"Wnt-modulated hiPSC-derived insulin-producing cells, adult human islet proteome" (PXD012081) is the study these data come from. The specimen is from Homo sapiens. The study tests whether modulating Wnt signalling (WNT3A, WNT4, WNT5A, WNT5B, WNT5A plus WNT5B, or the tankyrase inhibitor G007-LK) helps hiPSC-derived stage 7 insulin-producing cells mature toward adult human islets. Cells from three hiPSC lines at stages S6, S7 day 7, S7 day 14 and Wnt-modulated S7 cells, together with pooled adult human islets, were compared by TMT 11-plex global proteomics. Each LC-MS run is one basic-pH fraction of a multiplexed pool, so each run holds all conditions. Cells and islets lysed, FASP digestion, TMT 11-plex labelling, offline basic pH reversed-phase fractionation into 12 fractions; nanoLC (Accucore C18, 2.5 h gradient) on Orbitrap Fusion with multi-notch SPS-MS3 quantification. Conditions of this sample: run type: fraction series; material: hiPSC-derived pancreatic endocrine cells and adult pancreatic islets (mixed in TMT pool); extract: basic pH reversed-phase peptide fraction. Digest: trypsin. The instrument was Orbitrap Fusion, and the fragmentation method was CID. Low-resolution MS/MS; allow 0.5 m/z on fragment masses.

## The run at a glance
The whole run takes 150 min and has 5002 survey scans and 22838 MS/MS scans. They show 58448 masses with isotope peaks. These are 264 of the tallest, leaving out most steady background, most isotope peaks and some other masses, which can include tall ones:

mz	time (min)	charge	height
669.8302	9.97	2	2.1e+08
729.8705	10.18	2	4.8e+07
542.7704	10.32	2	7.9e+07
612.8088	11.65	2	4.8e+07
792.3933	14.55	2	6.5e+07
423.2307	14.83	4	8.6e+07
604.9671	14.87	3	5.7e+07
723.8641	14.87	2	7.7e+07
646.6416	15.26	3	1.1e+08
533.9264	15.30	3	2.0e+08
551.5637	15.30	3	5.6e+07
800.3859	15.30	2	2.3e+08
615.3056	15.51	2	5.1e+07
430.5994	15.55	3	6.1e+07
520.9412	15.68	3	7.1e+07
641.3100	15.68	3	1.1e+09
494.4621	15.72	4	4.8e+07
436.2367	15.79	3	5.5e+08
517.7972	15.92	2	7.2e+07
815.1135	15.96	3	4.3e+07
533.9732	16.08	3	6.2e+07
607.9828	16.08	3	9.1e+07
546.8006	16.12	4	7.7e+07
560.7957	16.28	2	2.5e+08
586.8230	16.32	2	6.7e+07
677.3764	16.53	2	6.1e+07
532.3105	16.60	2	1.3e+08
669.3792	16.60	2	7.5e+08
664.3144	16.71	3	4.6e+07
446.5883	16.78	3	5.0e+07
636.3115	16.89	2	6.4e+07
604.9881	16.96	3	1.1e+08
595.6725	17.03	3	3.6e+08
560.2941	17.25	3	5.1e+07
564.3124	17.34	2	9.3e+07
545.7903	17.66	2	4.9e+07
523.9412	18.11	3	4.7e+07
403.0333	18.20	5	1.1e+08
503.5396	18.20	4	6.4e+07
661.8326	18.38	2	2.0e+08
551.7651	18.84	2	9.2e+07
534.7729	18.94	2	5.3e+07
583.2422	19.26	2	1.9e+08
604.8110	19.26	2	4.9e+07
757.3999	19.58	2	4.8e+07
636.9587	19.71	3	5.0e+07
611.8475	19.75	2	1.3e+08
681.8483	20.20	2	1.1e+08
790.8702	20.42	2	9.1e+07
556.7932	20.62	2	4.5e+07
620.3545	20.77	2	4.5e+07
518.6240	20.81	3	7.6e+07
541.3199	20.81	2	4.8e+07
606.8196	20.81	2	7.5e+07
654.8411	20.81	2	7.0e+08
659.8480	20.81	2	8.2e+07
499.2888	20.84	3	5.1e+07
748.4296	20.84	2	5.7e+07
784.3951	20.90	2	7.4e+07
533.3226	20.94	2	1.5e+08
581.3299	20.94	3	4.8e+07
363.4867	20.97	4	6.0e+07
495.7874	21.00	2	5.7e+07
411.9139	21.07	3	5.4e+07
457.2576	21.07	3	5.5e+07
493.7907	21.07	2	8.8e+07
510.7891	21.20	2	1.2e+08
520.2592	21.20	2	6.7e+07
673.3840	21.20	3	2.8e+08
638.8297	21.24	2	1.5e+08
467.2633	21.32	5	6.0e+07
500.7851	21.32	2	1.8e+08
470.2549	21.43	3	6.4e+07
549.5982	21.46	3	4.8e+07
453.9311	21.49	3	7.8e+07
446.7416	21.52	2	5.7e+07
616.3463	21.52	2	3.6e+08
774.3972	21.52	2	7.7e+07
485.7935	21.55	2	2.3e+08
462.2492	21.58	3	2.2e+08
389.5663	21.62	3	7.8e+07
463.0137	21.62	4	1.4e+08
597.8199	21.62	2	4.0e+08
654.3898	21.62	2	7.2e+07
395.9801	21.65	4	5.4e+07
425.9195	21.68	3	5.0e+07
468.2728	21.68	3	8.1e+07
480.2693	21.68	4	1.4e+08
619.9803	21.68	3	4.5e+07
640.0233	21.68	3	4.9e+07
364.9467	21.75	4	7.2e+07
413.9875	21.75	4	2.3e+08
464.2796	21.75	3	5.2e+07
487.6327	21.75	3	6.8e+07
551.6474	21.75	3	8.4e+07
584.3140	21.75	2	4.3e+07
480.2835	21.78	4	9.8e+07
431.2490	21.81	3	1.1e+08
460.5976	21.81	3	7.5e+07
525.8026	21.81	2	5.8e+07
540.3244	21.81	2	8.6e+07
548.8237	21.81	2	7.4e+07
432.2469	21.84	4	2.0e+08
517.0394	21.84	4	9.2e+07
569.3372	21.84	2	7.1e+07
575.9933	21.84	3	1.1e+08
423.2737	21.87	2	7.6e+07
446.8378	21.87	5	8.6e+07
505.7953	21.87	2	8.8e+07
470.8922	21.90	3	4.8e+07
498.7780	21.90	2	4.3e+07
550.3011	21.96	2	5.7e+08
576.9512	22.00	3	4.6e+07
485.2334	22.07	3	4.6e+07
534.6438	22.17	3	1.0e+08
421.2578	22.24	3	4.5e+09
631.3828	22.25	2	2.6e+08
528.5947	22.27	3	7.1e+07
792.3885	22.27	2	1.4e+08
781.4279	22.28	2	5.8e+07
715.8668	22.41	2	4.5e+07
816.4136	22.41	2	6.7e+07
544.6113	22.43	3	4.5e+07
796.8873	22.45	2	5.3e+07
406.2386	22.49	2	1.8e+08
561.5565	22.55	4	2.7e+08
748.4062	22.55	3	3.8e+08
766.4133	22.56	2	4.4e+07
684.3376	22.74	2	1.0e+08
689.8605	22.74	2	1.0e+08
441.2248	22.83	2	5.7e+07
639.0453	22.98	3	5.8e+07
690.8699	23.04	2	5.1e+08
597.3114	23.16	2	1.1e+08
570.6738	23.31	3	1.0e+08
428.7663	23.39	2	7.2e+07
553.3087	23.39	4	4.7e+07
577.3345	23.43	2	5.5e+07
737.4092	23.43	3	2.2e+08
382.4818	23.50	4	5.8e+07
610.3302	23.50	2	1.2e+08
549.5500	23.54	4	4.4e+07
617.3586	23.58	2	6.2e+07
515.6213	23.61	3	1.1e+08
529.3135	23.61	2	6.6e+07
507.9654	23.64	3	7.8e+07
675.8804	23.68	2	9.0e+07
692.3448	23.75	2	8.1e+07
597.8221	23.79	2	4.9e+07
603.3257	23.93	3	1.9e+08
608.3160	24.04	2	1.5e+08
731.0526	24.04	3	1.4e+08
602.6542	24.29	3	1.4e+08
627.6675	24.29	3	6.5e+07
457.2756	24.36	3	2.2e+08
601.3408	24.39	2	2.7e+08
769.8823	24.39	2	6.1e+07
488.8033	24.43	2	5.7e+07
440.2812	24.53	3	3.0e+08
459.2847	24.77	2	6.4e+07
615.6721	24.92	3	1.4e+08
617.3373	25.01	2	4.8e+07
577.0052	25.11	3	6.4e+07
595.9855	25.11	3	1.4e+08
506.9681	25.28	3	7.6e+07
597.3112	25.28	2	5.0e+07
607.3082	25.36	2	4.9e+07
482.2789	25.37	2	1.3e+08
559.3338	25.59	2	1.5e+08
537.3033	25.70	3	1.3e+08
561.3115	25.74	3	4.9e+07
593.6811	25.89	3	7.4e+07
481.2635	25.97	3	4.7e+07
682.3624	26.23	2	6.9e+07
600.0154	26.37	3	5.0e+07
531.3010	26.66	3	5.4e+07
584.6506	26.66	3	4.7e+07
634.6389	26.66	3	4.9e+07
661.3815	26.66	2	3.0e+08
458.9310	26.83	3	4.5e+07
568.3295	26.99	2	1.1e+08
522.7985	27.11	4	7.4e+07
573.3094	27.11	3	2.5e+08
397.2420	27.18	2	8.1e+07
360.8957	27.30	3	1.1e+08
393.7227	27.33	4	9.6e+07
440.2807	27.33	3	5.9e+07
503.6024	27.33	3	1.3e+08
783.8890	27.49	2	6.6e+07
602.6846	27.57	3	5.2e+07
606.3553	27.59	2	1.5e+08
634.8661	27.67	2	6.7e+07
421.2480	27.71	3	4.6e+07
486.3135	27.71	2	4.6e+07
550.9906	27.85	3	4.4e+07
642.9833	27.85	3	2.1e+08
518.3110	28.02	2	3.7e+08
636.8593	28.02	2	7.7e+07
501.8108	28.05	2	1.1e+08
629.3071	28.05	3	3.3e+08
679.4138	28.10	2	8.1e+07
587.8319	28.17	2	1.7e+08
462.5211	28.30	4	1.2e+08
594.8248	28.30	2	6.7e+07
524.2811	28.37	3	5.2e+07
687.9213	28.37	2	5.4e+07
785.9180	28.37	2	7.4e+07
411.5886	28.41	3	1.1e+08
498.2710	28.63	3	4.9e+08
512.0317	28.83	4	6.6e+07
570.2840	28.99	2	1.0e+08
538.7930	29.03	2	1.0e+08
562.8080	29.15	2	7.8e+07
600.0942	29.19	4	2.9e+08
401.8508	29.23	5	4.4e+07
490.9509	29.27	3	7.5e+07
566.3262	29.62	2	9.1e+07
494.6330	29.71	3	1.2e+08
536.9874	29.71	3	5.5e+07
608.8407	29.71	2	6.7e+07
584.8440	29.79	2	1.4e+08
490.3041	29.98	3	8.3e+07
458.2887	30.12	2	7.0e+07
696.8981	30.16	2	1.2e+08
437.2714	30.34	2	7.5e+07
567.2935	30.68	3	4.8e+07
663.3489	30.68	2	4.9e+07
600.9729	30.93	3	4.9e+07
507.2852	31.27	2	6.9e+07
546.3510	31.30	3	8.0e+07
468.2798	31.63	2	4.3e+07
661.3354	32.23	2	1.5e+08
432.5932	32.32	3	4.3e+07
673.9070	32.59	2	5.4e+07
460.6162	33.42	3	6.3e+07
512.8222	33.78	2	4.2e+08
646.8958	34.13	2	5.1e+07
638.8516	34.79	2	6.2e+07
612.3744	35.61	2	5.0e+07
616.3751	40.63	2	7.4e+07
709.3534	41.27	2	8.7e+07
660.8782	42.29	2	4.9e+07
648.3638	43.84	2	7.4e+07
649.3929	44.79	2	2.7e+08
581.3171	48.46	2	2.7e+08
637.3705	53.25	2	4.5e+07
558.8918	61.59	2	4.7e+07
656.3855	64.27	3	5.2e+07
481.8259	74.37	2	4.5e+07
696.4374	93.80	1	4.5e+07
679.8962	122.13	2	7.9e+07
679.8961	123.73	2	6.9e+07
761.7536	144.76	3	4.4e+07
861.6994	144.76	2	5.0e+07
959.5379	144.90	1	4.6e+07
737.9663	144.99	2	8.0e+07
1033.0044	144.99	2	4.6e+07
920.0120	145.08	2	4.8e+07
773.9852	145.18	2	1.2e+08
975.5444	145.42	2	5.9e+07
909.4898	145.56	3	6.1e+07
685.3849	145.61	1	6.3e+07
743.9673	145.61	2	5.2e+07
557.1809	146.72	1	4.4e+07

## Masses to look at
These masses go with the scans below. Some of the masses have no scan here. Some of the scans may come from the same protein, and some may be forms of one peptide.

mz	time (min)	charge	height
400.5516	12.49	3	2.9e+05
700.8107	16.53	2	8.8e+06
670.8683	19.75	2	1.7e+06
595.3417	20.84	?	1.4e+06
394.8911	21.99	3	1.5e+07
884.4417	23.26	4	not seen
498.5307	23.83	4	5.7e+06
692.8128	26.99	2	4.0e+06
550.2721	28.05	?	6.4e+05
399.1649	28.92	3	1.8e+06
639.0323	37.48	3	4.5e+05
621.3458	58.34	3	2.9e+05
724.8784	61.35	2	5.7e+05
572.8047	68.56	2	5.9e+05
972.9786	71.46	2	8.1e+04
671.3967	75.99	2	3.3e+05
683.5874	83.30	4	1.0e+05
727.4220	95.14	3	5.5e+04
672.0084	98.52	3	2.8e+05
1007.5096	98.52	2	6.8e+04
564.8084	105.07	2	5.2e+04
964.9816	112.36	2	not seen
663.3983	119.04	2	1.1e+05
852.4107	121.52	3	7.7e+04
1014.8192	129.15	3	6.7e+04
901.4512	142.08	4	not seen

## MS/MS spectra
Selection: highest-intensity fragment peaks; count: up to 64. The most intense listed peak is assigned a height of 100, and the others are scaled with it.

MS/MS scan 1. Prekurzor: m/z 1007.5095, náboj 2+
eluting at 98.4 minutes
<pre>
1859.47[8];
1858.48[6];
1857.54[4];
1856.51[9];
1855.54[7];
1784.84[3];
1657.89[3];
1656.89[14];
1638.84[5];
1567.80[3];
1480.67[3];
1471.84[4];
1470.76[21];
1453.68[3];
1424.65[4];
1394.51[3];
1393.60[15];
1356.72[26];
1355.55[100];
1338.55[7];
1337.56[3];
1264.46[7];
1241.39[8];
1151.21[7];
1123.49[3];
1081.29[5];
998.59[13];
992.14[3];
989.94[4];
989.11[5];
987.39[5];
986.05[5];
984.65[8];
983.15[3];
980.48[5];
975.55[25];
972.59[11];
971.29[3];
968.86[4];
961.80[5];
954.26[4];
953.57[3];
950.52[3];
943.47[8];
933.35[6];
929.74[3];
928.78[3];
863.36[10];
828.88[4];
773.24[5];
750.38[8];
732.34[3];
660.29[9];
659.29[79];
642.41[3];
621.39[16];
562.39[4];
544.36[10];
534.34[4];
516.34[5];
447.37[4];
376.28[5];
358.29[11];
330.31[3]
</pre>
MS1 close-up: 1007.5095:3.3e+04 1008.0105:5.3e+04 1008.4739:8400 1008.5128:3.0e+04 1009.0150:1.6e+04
First choice: [TMT6plex]-QWN[Deamidated]NC[Carbamidomethyl]AFLESSAK[TMT6plex] - fairly high, 95%
From: Ras-related protein Rap-1b (RAP1B, P61224) (or a close relative)
Peak labels:
m/z 376.28: y1
m/z 447.37: y2
m/z 534.34: y3
m/z 621.39: y4
m/z 750.38: y5
m/z 863.36: y6
m/z 1241.39: y9
m/z 1355.55: y10
m/z 1470.76: y11
m/z 1656.89: y12
m/z 828.88: y12 2+
m/z 544.36: b2
m/z 659.29: b3
m/z 773.24: b4
m/z 933.35: b5
m/z 1264.46: b8
m/z 1393.60: b9
m/z 1480.67: b10
m/z 1567.80: b11
m/z 732.34: y5-H2O
m/z 1337.56: y10-H2O
m/z 1338.55: y10-NH3
m/z 1453.68: y11-NH3
m/z 642.41: b3-NH3
m/z 987.39: b6-NH3
m/z 330.31: a1
m/z 1123.49: a7
m/z 358.29: b1 or y1-H2O
m/z 998.59: precursor-H2O 2+
m/z 660.29: b3 isotope
m/z 1356.72: y10 isotope
m/z 1394.51: b9 isotope
m/z 1471.84: y11 isotope
m/z 1657.89: y12 isotope

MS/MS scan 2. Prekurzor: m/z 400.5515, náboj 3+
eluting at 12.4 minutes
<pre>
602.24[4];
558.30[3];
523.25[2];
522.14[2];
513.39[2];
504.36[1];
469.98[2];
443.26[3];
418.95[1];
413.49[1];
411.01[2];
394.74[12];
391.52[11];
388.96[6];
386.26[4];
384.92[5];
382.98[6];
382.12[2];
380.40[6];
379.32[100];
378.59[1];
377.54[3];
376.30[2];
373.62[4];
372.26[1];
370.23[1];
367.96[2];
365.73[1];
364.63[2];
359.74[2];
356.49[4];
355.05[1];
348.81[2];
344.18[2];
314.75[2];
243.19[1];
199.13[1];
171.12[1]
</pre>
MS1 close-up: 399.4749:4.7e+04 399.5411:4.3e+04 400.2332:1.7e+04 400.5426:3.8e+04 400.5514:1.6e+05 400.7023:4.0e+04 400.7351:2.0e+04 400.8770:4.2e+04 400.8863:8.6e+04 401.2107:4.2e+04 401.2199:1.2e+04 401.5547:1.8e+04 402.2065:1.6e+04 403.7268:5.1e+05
First choice: no confident match

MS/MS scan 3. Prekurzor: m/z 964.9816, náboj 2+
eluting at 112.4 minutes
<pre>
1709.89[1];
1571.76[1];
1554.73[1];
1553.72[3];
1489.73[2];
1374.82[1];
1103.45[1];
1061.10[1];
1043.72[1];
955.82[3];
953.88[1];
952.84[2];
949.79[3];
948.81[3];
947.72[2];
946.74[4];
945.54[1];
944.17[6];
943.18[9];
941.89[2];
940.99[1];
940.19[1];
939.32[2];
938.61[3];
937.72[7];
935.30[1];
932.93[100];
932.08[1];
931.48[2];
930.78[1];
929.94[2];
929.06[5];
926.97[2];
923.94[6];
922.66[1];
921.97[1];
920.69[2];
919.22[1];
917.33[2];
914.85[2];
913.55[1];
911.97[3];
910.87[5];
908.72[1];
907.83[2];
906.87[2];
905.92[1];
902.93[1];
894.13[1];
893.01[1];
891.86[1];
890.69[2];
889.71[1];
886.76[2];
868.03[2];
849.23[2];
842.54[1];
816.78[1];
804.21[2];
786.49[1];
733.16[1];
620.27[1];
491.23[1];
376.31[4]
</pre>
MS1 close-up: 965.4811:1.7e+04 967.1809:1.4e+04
First choice: [TMT6plex]-QMSC[Carbamidomethyl]LM[Oxidation]EALEDK[TMT6plex] - fairly high, 85%
From: Golgi apparatus protein 1 (GLG1, Q92896)
Peak labels:
m/z 376.31: y1

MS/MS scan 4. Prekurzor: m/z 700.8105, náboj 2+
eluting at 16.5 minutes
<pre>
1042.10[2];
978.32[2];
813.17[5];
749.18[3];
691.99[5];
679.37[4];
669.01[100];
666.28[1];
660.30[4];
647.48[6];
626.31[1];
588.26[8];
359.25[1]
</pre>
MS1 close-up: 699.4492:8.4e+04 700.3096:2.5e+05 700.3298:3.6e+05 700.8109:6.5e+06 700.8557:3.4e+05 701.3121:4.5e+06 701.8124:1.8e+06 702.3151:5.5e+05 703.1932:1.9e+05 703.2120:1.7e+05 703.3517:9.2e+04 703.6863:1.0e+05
First choice: [TMT6plex]-ENDC[Carbamidomethyl]M[Oxidation]FPSR - fairly high, 90%
From: Protein O-glucosyltransferase 1 (POGLUT1, Q8NBL1)
Peak labels:
m/z 813.17: y6
m/z 588.26: b3
m/z 691.99: precursor-H2O 2+

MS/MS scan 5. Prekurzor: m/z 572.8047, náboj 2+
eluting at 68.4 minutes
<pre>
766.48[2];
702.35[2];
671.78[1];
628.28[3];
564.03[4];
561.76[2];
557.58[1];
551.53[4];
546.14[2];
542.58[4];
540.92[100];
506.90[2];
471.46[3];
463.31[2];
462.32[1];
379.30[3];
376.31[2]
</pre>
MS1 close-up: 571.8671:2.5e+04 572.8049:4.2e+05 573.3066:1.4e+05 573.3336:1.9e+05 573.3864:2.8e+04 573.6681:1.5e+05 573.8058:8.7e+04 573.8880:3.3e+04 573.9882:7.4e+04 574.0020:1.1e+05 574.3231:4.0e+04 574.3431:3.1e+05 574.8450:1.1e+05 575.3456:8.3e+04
First choice: [TMT6plex]-LFM[Oxidation]EGFR - low, 60%
From: Protein lin-28 homolog B (LIN28B, Q6ZN17), if the peptide is right
Peak labels:
m/z 379.30: y3
m/z 766.48: b4
m/z 564.03: precursor-H2O 2+

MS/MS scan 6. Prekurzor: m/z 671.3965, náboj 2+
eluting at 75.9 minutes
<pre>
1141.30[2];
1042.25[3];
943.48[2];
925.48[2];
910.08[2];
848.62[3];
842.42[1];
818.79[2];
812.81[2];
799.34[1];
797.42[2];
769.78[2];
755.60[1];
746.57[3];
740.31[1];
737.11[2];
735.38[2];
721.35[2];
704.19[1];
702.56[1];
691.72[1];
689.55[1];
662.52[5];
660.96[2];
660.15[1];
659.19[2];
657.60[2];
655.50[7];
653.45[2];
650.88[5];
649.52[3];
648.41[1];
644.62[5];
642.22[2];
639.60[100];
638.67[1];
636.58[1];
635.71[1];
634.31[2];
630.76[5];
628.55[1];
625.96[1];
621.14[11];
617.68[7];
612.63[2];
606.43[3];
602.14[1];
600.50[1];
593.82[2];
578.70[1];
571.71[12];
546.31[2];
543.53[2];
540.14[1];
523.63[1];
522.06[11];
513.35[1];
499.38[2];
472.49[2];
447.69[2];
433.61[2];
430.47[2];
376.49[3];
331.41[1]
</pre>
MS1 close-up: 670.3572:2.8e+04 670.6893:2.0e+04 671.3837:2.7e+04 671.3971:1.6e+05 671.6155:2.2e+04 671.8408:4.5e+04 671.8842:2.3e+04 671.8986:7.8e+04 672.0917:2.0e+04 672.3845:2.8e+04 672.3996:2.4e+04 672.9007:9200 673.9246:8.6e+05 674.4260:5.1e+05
First choice: [TMT6plex]-TVIEM[Oxidation]FK[TMT6plex] - fairly high, 90%
From: Histone-lysine N-methyltransferase EHMT1 (EHMT1, Q9H9B1)
Peak labels:
m/z 376.49: y1
m/z 430.47: b2
m/z 543.53: b3
m/z 653.45: y3-NH3
m/z 644.62: a4
m/z 662.52: precursor-H2O 2+

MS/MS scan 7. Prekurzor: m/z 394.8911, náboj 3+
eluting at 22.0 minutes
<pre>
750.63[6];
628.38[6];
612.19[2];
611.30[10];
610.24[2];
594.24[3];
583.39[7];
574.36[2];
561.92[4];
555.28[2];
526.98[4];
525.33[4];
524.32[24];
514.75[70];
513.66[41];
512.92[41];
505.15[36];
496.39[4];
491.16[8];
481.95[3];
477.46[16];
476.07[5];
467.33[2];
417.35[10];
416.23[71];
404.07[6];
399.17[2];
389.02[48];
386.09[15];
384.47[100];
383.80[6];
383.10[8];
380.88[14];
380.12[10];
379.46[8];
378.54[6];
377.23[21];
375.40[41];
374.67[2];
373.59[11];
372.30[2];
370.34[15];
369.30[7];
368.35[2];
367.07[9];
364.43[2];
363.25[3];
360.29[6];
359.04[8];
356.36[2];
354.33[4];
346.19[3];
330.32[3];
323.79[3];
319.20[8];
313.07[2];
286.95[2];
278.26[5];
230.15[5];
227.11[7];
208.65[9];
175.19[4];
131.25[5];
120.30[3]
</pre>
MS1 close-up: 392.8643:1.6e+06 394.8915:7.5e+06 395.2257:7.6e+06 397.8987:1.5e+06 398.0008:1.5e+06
First choice: [TMT6plex]-FFSRPSGR - high, 99%
From: RRP12-like protein (RRP12, Q5JTH9)
Peak labels:
m/z 175.19: y1
m/z 319.20: y3
m/z 416.23: y4
m/z 208.65: y4 2+
m/z 330.32: y6 2+
m/z 377.23: b1
m/z 524.32: b2
m/z 611.30: b3
m/z 384.47: b4 2+
m/z 505.15: b7 2+
m/z 375.40: b4-H2O 2+
m/z 583.39: a3
m/z 389.02: precursor-H2O 3+
m/z 417.35: y4 isotope
m/z 525.33: b2 isotope
m/z 612.19: b3 isotope

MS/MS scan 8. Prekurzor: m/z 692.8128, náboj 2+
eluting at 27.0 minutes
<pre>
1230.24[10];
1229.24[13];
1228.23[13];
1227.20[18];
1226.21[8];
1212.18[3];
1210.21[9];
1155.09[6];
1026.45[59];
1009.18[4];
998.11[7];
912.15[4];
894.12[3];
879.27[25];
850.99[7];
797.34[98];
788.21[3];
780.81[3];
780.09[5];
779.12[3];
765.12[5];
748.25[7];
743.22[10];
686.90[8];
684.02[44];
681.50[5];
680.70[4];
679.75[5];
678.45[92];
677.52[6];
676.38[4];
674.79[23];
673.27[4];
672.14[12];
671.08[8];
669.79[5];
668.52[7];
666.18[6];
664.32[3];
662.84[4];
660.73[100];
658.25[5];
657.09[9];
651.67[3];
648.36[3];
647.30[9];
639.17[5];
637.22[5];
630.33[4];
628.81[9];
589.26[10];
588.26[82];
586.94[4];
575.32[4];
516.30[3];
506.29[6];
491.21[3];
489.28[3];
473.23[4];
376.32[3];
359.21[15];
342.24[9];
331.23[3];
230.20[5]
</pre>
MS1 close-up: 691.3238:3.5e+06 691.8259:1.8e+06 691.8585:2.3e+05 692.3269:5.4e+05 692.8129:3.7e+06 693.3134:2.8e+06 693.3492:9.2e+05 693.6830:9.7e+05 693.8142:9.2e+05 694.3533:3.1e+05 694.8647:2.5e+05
First choice: [TMT6plex]-ENDC[Carbamidomethyl]MFPSR - high, 99%
From: Protein O-glucosyltransferase 1 (POGLUT1, Q8NBL1)
Peak labels:
m/z 506.29: y4
m/z 637.22: y5
m/z 797.34: y6
m/z 1026.45: y8
m/z 473.23: b2
m/z 588.26: b3
m/z 748.25: b4
m/z 879.27: b5
m/z 342.24: y3-NH3
m/z 489.28: y4-NH3
m/z 331.23: a1
m/z 359.21: y3 or b1
m/z 684.02: precursor-H2O 2+
m/z 589.26: b3 isotope

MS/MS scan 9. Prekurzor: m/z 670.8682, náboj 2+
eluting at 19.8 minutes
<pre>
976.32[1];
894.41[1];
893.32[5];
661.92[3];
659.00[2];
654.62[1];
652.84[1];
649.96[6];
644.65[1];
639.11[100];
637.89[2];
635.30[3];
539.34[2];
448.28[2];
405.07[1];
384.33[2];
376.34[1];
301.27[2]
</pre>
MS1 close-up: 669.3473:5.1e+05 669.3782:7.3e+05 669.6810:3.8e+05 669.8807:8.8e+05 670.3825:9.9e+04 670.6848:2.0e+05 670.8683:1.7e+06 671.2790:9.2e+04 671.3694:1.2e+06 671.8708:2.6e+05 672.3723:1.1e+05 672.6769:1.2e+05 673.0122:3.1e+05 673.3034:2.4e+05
First choice: [TMT6plex]-AM[Oxidation]PGAEYK[TMT6plex] - fairly high, 90%
From: RRP12-like protein (RRP12, Q5JTH9)
Peak labels:
m/z 376.34: y1
m/z 539.34: y2
m/z 301.27: b1
m/z 448.28: b2
m/z 661.92: precursor-H2O 2+

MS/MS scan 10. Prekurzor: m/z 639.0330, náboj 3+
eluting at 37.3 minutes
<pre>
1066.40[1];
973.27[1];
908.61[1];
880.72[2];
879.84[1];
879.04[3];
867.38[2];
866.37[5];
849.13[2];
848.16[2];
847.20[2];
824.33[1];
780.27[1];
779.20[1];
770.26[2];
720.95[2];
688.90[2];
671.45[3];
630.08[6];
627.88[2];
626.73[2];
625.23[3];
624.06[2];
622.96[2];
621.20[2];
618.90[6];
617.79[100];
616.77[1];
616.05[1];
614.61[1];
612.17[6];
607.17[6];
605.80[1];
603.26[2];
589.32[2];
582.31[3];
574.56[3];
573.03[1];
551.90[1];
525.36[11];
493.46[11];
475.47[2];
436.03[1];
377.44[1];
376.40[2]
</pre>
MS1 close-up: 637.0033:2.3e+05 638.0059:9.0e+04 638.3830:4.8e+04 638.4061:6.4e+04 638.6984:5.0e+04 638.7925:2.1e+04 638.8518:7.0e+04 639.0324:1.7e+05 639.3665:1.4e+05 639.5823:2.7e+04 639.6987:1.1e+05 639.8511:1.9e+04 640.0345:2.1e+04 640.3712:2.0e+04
First choice: [TMT6plex]-M[Oxidation]K[TMT6plex]AEDYEVVK[TMT6plex] - high, 98%
From: Rho-associated protein kinase 1 (ROCK1, Q13464)
Peak labels:
m/z 475.47: y2
m/z 574.56: y3
m/z 525.36: b5 2+
m/z 607.17: b6 2+
m/z 671.45: b7 2+
m/z 720.95: b8 2+

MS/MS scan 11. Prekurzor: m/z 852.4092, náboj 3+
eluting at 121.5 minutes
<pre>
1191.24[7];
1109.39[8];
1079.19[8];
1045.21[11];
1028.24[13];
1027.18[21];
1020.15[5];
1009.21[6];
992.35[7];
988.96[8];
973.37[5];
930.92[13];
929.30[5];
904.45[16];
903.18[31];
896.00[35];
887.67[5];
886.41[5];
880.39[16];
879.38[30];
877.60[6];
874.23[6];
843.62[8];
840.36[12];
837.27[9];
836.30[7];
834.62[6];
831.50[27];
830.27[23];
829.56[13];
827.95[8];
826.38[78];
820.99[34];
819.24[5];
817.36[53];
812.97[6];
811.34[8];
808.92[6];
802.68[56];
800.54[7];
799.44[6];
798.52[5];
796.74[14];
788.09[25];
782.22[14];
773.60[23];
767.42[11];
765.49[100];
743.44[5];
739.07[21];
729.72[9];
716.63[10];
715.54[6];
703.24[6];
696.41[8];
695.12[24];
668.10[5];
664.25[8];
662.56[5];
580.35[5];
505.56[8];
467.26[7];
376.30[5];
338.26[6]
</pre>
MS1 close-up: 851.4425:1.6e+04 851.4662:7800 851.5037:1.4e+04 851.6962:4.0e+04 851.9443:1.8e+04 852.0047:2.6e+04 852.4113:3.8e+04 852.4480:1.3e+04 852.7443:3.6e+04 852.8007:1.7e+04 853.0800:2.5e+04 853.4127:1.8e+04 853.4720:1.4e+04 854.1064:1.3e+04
First choice: [TMT6plex]-NSNEQTPEEM[Oxidation]ASLIADLEYR - fairly high, 90%
From: DNA ligase 4 (LIG4, P49917)
Peak labels:
m/z 338.26: y2
m/z 467.26: y3
m/z 580.35: y4
m/z 695.12: y5
m/z 879.38: y7
m/z 992.35: y8
m/z 877.60: y15 2+
m/z 903.18: b6
m/z 703.24: b10 2+
m/z 739.07: b11 2+
m/z 782.22: b12 2+
m/z 930.92: b15 2+
m/z 1045.21: b17 2+
m/z 1109.39: b18 2+
m/z 729.72: b11-H2O 2+
m/z 880.39: y7 isotope

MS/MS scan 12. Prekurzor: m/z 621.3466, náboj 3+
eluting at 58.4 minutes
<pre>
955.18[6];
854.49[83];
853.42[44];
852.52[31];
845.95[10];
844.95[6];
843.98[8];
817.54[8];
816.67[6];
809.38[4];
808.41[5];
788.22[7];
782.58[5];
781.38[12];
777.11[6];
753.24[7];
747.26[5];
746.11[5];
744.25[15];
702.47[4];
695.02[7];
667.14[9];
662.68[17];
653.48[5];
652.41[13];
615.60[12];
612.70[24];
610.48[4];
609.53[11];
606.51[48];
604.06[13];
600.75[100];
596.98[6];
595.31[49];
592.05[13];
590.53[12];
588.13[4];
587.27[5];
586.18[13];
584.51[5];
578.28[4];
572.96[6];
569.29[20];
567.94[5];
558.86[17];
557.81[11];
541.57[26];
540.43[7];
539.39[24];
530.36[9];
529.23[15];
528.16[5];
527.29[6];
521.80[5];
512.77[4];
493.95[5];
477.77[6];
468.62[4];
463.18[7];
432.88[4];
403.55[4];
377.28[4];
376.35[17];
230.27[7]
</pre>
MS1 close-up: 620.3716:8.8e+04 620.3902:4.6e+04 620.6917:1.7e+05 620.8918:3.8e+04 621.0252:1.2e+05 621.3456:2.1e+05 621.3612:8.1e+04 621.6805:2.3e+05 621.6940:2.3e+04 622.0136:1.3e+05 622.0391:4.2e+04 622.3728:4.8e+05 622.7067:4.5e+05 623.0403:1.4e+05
First choice: [TMT6plex]-YRQQFEELYK[TMT6plex] - high, 98%
From: Nucleoporin NUP188 (NUP188, Q5SRE5)
Peak labels:
m/z 376.35: y1
m/z 539.39: y2
m/z 652.41: y3
m/z 781.38: y4
m/z 529.23: y6 2+
m/z 541.57: b6 2+
m/z 662.68: b8 2+
m/z 744.25: b9 2+
m/z 615.60: precursor-H2O 3+
m/z 377.28: y1 isotope
m/z 540.43: y2 isotope
m/z 653.48: y3 isotope

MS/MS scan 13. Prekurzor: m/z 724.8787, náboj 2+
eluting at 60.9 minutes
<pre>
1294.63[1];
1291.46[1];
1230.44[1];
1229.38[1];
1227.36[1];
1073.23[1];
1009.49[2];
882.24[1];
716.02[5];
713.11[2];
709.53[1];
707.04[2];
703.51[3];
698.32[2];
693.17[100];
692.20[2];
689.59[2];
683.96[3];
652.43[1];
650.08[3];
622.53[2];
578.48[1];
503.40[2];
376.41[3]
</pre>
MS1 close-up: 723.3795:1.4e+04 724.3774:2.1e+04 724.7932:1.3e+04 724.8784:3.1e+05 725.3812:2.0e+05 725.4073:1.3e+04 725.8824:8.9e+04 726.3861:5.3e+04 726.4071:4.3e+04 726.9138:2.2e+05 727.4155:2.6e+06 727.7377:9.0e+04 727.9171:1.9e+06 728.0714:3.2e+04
First choice: [TMT6plex]-GSEFM[Oxidation]FEK[TMT6plex] - fairly high, 90%
From: RRP12-like protein (RRP12, Q5JTH9)
Peak labels:
m/z 376.41: y1
m/z 652.43: y3
m/z 650.08: b4
m/z 716.02: precursor-H2O 2+

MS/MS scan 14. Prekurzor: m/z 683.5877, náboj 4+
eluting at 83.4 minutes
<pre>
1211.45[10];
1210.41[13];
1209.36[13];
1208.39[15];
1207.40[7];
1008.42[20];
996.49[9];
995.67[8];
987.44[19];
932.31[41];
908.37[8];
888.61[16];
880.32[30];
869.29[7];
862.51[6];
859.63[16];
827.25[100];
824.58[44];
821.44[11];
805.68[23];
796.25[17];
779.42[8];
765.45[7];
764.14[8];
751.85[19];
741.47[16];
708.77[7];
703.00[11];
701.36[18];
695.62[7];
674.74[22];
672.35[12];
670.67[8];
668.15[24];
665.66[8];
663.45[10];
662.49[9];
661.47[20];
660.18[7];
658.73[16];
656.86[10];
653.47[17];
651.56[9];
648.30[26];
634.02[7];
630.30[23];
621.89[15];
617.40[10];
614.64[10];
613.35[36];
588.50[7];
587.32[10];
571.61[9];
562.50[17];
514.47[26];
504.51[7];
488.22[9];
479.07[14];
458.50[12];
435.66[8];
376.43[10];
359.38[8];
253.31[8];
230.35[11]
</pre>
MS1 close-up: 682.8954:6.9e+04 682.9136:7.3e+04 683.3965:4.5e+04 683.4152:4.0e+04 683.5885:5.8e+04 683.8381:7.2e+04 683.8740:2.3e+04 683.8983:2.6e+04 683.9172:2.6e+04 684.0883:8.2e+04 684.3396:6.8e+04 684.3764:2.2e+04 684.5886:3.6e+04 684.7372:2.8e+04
First choice: [TMT6plex]-NLGVQQSQGWVHYM[Oxidation]IHEPEPH - fairly high, 95%
From: Cyclin-dependent kinases regulatory subunit 1 (CKS1B, P61024)
Peak labels:
m/z 253.31: y2
m/z 653.47: y10 2+
m/z 703.00: y11 2+
m/z 796.25: y12 2+
m/z 824.58: y13 2+
m/z 888.61: y14 2+
m/z 932.31: y15 2+
m/z 621.89: y15 3+
m/z 514.47: b3
m/z 613.35: b4
m/z 741.47: b5
m/z 869.29: b6
m/z 708.77: b16 3+
m/z 827.25: b19 3+
m/z 859.63: b20 3+
m/z 479.07: y4 or b7 2+

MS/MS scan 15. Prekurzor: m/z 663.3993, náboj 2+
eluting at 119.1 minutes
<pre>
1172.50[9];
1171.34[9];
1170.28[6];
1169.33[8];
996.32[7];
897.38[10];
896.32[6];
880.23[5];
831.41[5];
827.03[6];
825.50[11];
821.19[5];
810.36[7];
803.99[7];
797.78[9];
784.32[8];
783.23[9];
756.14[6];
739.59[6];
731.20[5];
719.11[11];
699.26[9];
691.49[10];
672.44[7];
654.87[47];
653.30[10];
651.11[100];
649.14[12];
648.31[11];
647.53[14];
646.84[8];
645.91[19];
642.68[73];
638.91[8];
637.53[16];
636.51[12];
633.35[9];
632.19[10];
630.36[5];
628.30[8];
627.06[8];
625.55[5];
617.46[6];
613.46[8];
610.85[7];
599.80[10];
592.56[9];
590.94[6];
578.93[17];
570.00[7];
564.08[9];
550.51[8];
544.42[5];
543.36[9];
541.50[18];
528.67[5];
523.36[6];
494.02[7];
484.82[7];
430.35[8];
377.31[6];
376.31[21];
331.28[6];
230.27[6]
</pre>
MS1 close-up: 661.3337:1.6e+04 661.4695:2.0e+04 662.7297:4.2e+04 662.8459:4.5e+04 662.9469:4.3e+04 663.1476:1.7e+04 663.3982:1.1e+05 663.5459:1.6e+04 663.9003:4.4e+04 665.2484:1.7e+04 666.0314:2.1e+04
Compared with scan 6, the neutral mass is about 15.99 Da lighter. Recurring here: scan 6's b2, b3 and y1.
First choice: [TMT6plex]-TVIEMFK[TMT6plex] - fairly high, 90%
From: Histone-lysine N-methyltransferase EHMT1 (EHMT1, Q9H9B1)
Peak labels:
m/z 376.31: y1
m/z 523.36: y2
m/z 783.23: y4
m/z 331.28: b1
m/z 430.35: b2
m/z 543.36: b3
m/z 672.44: b4
m/z 636.51: y3-H2O
m/z 654.87: precursor-H2O 2+
m/z 377.31: y1 isotope

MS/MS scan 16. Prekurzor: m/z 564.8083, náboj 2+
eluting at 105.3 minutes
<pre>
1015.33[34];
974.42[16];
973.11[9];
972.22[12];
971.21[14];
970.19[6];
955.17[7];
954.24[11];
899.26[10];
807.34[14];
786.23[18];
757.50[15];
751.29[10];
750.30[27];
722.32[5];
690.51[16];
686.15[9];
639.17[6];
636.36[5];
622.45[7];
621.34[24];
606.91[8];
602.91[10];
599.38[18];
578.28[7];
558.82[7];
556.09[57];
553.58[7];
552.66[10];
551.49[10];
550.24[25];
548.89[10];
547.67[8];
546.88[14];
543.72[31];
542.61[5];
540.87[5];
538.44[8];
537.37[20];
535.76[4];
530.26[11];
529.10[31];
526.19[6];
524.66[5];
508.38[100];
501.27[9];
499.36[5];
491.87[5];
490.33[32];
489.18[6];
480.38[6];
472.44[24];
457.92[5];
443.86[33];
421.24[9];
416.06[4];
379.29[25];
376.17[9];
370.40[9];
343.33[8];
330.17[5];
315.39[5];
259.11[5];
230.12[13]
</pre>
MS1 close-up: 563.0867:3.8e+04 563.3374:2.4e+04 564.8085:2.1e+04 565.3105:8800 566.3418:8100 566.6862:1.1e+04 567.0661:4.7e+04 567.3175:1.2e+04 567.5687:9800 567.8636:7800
First choice: [TMT6plex]-LFMEGFR - high, 99%
From: Protein lin-28 homolog B (LIN28B, Q6ZN17)
Peak labels:
m/z 379.29: y3
m/z 508.38: y4
m/z 639.17: y5
m/z 786.23: y6
m/z 343.33: b1
m/z 490.33: b2
m/z 621.34: b3
m/z 750.30: b4
m/z 807.34: b5
m/z 472.44: b2-H2O
m/z 315.39: a1
m/z 722.32: a4
m/z 556.09: precursor-H2O 2+
m/z 622.45: b3 isotope
m/z 751.29: b4 isotope

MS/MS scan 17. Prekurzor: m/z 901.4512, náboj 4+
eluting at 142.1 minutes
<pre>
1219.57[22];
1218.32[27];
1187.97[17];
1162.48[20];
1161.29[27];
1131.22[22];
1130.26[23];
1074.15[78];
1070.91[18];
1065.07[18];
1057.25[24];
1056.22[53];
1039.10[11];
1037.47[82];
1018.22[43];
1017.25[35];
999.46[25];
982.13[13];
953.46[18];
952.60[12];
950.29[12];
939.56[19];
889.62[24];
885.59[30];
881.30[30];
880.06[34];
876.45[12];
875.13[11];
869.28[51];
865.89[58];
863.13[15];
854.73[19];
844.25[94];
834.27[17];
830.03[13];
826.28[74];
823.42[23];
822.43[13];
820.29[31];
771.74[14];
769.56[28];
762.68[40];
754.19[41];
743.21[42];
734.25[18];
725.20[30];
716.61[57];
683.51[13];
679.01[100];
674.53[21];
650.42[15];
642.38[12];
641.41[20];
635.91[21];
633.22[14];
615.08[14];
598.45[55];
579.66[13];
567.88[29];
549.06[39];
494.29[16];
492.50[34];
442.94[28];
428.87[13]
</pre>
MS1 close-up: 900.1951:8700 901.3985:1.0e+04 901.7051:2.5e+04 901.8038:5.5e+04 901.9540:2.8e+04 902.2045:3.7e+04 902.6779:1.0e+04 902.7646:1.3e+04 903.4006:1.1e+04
First choice: [TMT6plex]-K[TMT6plex]QVEVDAQQC[Carbamidomethyl]M[Oxidation]LEILDTAGTEQFTAM[Oxidation]R - high, 99%
From: Ras-related protein Rap-1b (RAP1B, P61224)
Peak labels:
m/z 494.29: y4
m/z 641.41: y5
m/z 769.56: y6
m/z 999.46: y8
m/z 1056.22: y9
m/z 579.66: b6 2+
m/z 679.01: b8 2+
m/z 743.21: b9 2+
m/z 1074.15: b14 2+
m/z 615.08: b7 2+ or y11 2+
m/z 1187.97: y20 2+ or b16 2+
m/z 1057.25: y9 isotope

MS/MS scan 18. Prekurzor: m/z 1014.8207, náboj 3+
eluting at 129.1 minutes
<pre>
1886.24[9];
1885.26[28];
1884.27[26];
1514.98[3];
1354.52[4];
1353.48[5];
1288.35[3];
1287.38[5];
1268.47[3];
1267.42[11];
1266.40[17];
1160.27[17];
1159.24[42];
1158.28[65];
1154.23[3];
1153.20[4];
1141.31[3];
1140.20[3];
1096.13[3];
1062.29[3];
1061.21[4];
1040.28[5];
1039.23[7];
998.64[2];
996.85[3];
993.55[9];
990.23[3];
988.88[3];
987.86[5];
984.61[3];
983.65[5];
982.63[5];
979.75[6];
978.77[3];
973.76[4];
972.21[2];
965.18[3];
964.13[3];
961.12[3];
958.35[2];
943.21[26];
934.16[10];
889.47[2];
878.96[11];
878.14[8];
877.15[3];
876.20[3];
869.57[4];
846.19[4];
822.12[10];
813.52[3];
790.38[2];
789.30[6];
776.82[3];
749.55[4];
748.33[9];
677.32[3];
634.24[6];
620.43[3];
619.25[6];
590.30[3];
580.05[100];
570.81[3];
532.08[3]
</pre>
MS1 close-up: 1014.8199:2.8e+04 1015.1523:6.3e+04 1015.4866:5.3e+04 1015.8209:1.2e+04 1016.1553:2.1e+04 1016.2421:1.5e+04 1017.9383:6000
First choice: [TMT6plex]-LSETESYNLSC[Carbamidomethyl]ELEPPSESASNTLR - high, 99%
From: Ral guanine nucleotide dissociation stimulator (RALGDS, Q12967)
Peak labels:
m/z 590.30: y5
m/z 748.33: y7
m/z 877.15: y8
m/z 964.13: y9
m/z 1061.21: y10
m/z 1158.28: y11
m/z 580.05: y11 2+
m/z 1287.38: y12
m/z 789.30: b5
m/z 876.20: b6
m/z 1039.23: b7
m/z 1153.20: b8
m/z 1266.40: b9
m/z 1353.48: b10
m/z 822.12: b12 2+
m/z 878.14: b13 2+
m/z 943.21: b14 2+
m/z 1141.31: y11-NH3
m/z 993.55: y18-H2O 2+
m/z 934.16: b14-H2O 2+ or b14-NH3 2+
m/z 790.38: b5 isotope
m/z 1040.28: b7 isotope
m/z 1062.29: y10 isotope
m/z 1154.23: b8 isotope
m/z 1159.24: y11 isotope
m/z 1267.42: b9 isotope
m/z 1288.35: y12 isotope
m/z 1354.52: b10 isotope

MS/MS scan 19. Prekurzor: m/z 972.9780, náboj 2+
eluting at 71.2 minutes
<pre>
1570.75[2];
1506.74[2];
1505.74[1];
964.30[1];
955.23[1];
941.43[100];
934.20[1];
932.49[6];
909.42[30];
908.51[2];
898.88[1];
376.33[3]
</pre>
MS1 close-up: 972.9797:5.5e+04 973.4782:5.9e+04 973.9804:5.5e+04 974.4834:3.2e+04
First choice: [TMT6plex]-QM[Oxidation]SC[Carbamidomethyl]LM[Oxidation]EALEDK[TMT6plex] - low, 60%
From: Golgi apparatus protein 1 (GLG1, Q92896), if the peptide is right
Peak labels:
m/z 376.33: y1
m/z 1570.75: y11-NH3

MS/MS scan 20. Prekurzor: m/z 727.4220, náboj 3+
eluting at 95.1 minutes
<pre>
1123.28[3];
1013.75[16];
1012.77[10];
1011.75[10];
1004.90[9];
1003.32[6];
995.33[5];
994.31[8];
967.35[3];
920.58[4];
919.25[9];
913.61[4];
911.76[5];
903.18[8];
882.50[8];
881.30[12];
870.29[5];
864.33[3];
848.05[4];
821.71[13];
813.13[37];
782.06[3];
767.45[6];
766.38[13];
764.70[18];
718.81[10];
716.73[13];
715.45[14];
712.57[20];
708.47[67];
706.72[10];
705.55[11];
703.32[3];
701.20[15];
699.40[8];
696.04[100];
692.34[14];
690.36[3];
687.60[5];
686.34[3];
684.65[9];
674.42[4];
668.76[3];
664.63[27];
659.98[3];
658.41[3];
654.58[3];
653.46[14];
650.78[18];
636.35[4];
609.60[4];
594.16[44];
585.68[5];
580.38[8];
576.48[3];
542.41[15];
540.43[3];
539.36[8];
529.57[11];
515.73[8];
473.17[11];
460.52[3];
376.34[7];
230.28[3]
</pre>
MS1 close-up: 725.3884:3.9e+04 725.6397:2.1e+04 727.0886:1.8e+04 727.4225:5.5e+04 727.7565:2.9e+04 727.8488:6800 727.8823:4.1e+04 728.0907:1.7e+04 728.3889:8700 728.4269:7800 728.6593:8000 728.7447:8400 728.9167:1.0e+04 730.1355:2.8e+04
First choice: [TMT6plex]-EK[TMT6plex]NNLEIDLNYK[TMT6plex] - high, 99%
From: Rho-associated protein kinase 1 (ROCK1, Q13464)
Peak labels:
m/z 376.34: y1
m/z 539.36: y2
m/z 653.46: y3
m/z 766.38: y4
m/z 881.30: y5
m/z 911.76: y11 2+
m/z 473.17: b4 2+
m/z 529.57: b5 2+
m/z 594.16: b6 2+
m/z 650.78: b7 2+
m/z 764.70: b9 2+
m/z 821.71: b10 2+
m/z 636.35: y3-NH3
m/z 540.43: y2 isotope
m/z 654.58: y3 isotope
m/z 767.45: y4 isotope

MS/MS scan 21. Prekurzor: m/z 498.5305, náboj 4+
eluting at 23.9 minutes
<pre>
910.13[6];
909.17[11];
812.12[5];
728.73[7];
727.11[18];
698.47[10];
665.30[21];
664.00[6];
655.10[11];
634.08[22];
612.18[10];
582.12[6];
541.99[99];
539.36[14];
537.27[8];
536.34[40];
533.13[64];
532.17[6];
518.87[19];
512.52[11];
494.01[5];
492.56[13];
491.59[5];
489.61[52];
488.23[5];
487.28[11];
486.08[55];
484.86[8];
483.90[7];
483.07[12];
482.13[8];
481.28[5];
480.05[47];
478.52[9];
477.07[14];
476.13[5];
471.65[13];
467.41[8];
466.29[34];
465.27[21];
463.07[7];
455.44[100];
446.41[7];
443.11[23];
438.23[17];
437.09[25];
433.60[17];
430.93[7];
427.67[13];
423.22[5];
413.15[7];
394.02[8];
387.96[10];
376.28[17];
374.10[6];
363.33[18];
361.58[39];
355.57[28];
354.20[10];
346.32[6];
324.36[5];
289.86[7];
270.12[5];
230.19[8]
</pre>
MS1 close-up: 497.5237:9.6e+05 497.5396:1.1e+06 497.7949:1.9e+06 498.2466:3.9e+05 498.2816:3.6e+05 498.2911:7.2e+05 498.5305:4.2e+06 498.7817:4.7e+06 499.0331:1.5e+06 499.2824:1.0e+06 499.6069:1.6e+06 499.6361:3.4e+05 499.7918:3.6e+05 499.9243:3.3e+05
First choice: [TMT6plex]-AHTGEK[TMT6plex]PFEC[Carbamidomethyl]K[TMT6plex] - high, 99%
From: Zinc finger protein 805 (ZNF805, Q5CZA5) (or a close relative)
Peak labels:
m/z 376.28: y1
m/z 536.34: y2
m/z 665.30: y3
m/z 455.44: y5 2+
m/z 634.08: y6 2+
m/z 698.47: y7 2+
m/z 466.29: y7 3+
m/z 727.11: y8 2+
m/z 518.87: y9 3+
m/z 539.36: b3
m/z 270.12: b3 2+
m/z 363.33: b5 2+
m/z 541.99: b6 2+
m/z 361.58: b6 3+
m/z 664.00: b8 2+
m/z 486.08: b9 3+
m/z 354.20: b5-H2O 2+
m/z 655.10: b8-H2O 2+
m/z 537.27: y2 isotope

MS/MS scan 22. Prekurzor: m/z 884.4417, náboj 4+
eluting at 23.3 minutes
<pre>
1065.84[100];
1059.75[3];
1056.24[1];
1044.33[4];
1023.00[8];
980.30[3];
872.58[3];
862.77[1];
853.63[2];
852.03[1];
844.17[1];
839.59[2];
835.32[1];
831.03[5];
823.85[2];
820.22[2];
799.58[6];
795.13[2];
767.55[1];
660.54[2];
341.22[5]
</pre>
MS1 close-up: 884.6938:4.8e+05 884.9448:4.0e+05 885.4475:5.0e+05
First choice: [TMT6plex]-QHQDM[Oxidation]PAPRPPGPRPAPPQQEGPPEQQPPQ - fairly high, 90%
From: Protein sel-1 homolog 1 (SEL1L, Q9UBV2)
Peak labels:
m/z 341.22: y3
m/z 872.58: b22 3+
m/z 1023.00: b26 3+
m/z 1065.84: b27 3+

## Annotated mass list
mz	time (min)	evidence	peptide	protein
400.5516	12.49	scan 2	unlabelled	-
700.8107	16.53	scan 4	[TMT6plex]-ENDC[Carbamidomethyl]M[Oxidation]FPSR	POGLUT1
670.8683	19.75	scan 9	[TMT6plex]-AM[Oxidation]PGAEYK[TMT6plex]	RRP12
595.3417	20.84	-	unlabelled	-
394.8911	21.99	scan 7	[TMT6plex]-FFSRPSGR	RRP12
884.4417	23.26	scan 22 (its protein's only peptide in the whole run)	[TMT6plex]-QHQDM[Oxidation]PAPRPPGPRPAPPQQEGPPEQQPPQ	SEL1L (rests on one peptide)
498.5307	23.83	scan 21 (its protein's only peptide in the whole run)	[TMT6plex]-AHTGEK[TMT6plex]PFEC[Carbamidomethyl]K[TMT6plex]	ZNF805 (or a close relative) (rests on one peptide)
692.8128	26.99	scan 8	[TMT6plex]-ENDC[Carbamidomethyl]MFPSR	POGLUT1
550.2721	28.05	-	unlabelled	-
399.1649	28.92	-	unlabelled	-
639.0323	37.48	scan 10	[TMT6plex]-M[Oxidation]K[TMT6plex]AEDYEVVK[TMT6plex]	ROCK1
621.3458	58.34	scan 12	[TMT6plex]-YRQQFEELYK[TMT6plex]	NUP188
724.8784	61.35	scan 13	[TMT6plex]-GSEFM[Oxidation]FEK[TMT6plex]	RRP12
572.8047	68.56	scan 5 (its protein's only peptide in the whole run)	[TMT6plex]-LFM[Oxidation]EGFR (uncertain)	LIN28B, if the peptide is right (rests on one peptide)
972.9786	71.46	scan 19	[TMT6plex]-QM[Oxidation]SC[Carbamidomethyl]LM[Oxidation]EALEDK[TMT6plex] (uncertain)	GLG1, if the peptide is right
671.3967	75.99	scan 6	[TMT6plex]-TVIEM[Oxidation]FK[TMT6plex]	EHMT1
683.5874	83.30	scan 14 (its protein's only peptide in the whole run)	[TMT6plex]-NLGVQQSQGWVHYM[Oxidation]IHEPEPH	CKS1B (rests on one peptide)
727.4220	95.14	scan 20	[TMT6plex]-EK[TMT6plex]NNLEIDLNYK[TMT6plex]	ROCK1
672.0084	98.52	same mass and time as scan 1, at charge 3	[TMT6plex]-QWN[Deamidated]NC[Carbamidomethyl]AFLESSAK[TMT6plex]	RAP1B (or a close relative)
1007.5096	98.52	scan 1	[TMT6plex]-QWN[Deamidated]NC[Carbamidomethyl]AFLESSAK[TMT6plex]	RAP1B (or a close relative)
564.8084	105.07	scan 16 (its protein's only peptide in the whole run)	[TMT6plex]-LFMEGFR	LIN28B (rests on one peptide)
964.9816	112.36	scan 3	[TMT6plex]-QMSC[Carbamidomethyl]LM[Oxidation]EALEDK[TMT6plex]	GLG1
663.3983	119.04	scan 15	[TMT6plex]-TVIEMFK[TMT6plex]	EHMT1
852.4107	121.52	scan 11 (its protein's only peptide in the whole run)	[TMT6plex]-NSNEQTPEEM[Oxidation]ASLIADLEYR	LIG4 (rests on one peptide)
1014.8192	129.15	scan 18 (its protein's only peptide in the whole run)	[TMT6plex]-LSETESYNLSC[Carbamidomethyl]ELEPPSESASNTLR	RALGDS (rests on one peptide)
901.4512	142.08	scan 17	[TMT6plex]-K[TMT6plex]QVEVDAQQC[Carbamidomethyl]M[Oxidation]LEILDTAGTEQFTAM[Oxidation]R	RAP1B

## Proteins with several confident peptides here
- Scans 1 and 17: 2 peptides of Ras-related protein Rap-1b (RAP1B, P61224). These scans cover residues 42-68 and 137-149 of its 184 residues. 1 of the peptides could also come from a close relative.
- Scans 7, 9 and 13: 3 peptides of RRP12-like protein (RRP12, Q5JTH9). These scans cover residues 41-48, 266-273 and 1227-1234 of its 1297 residues.
- Scans 10 and 20: 2 peptides of Rho-associated protein kinase 1 (ROCK1, Q13464). These scans cover residues 71-80 and 665-676 of its 1354 residues.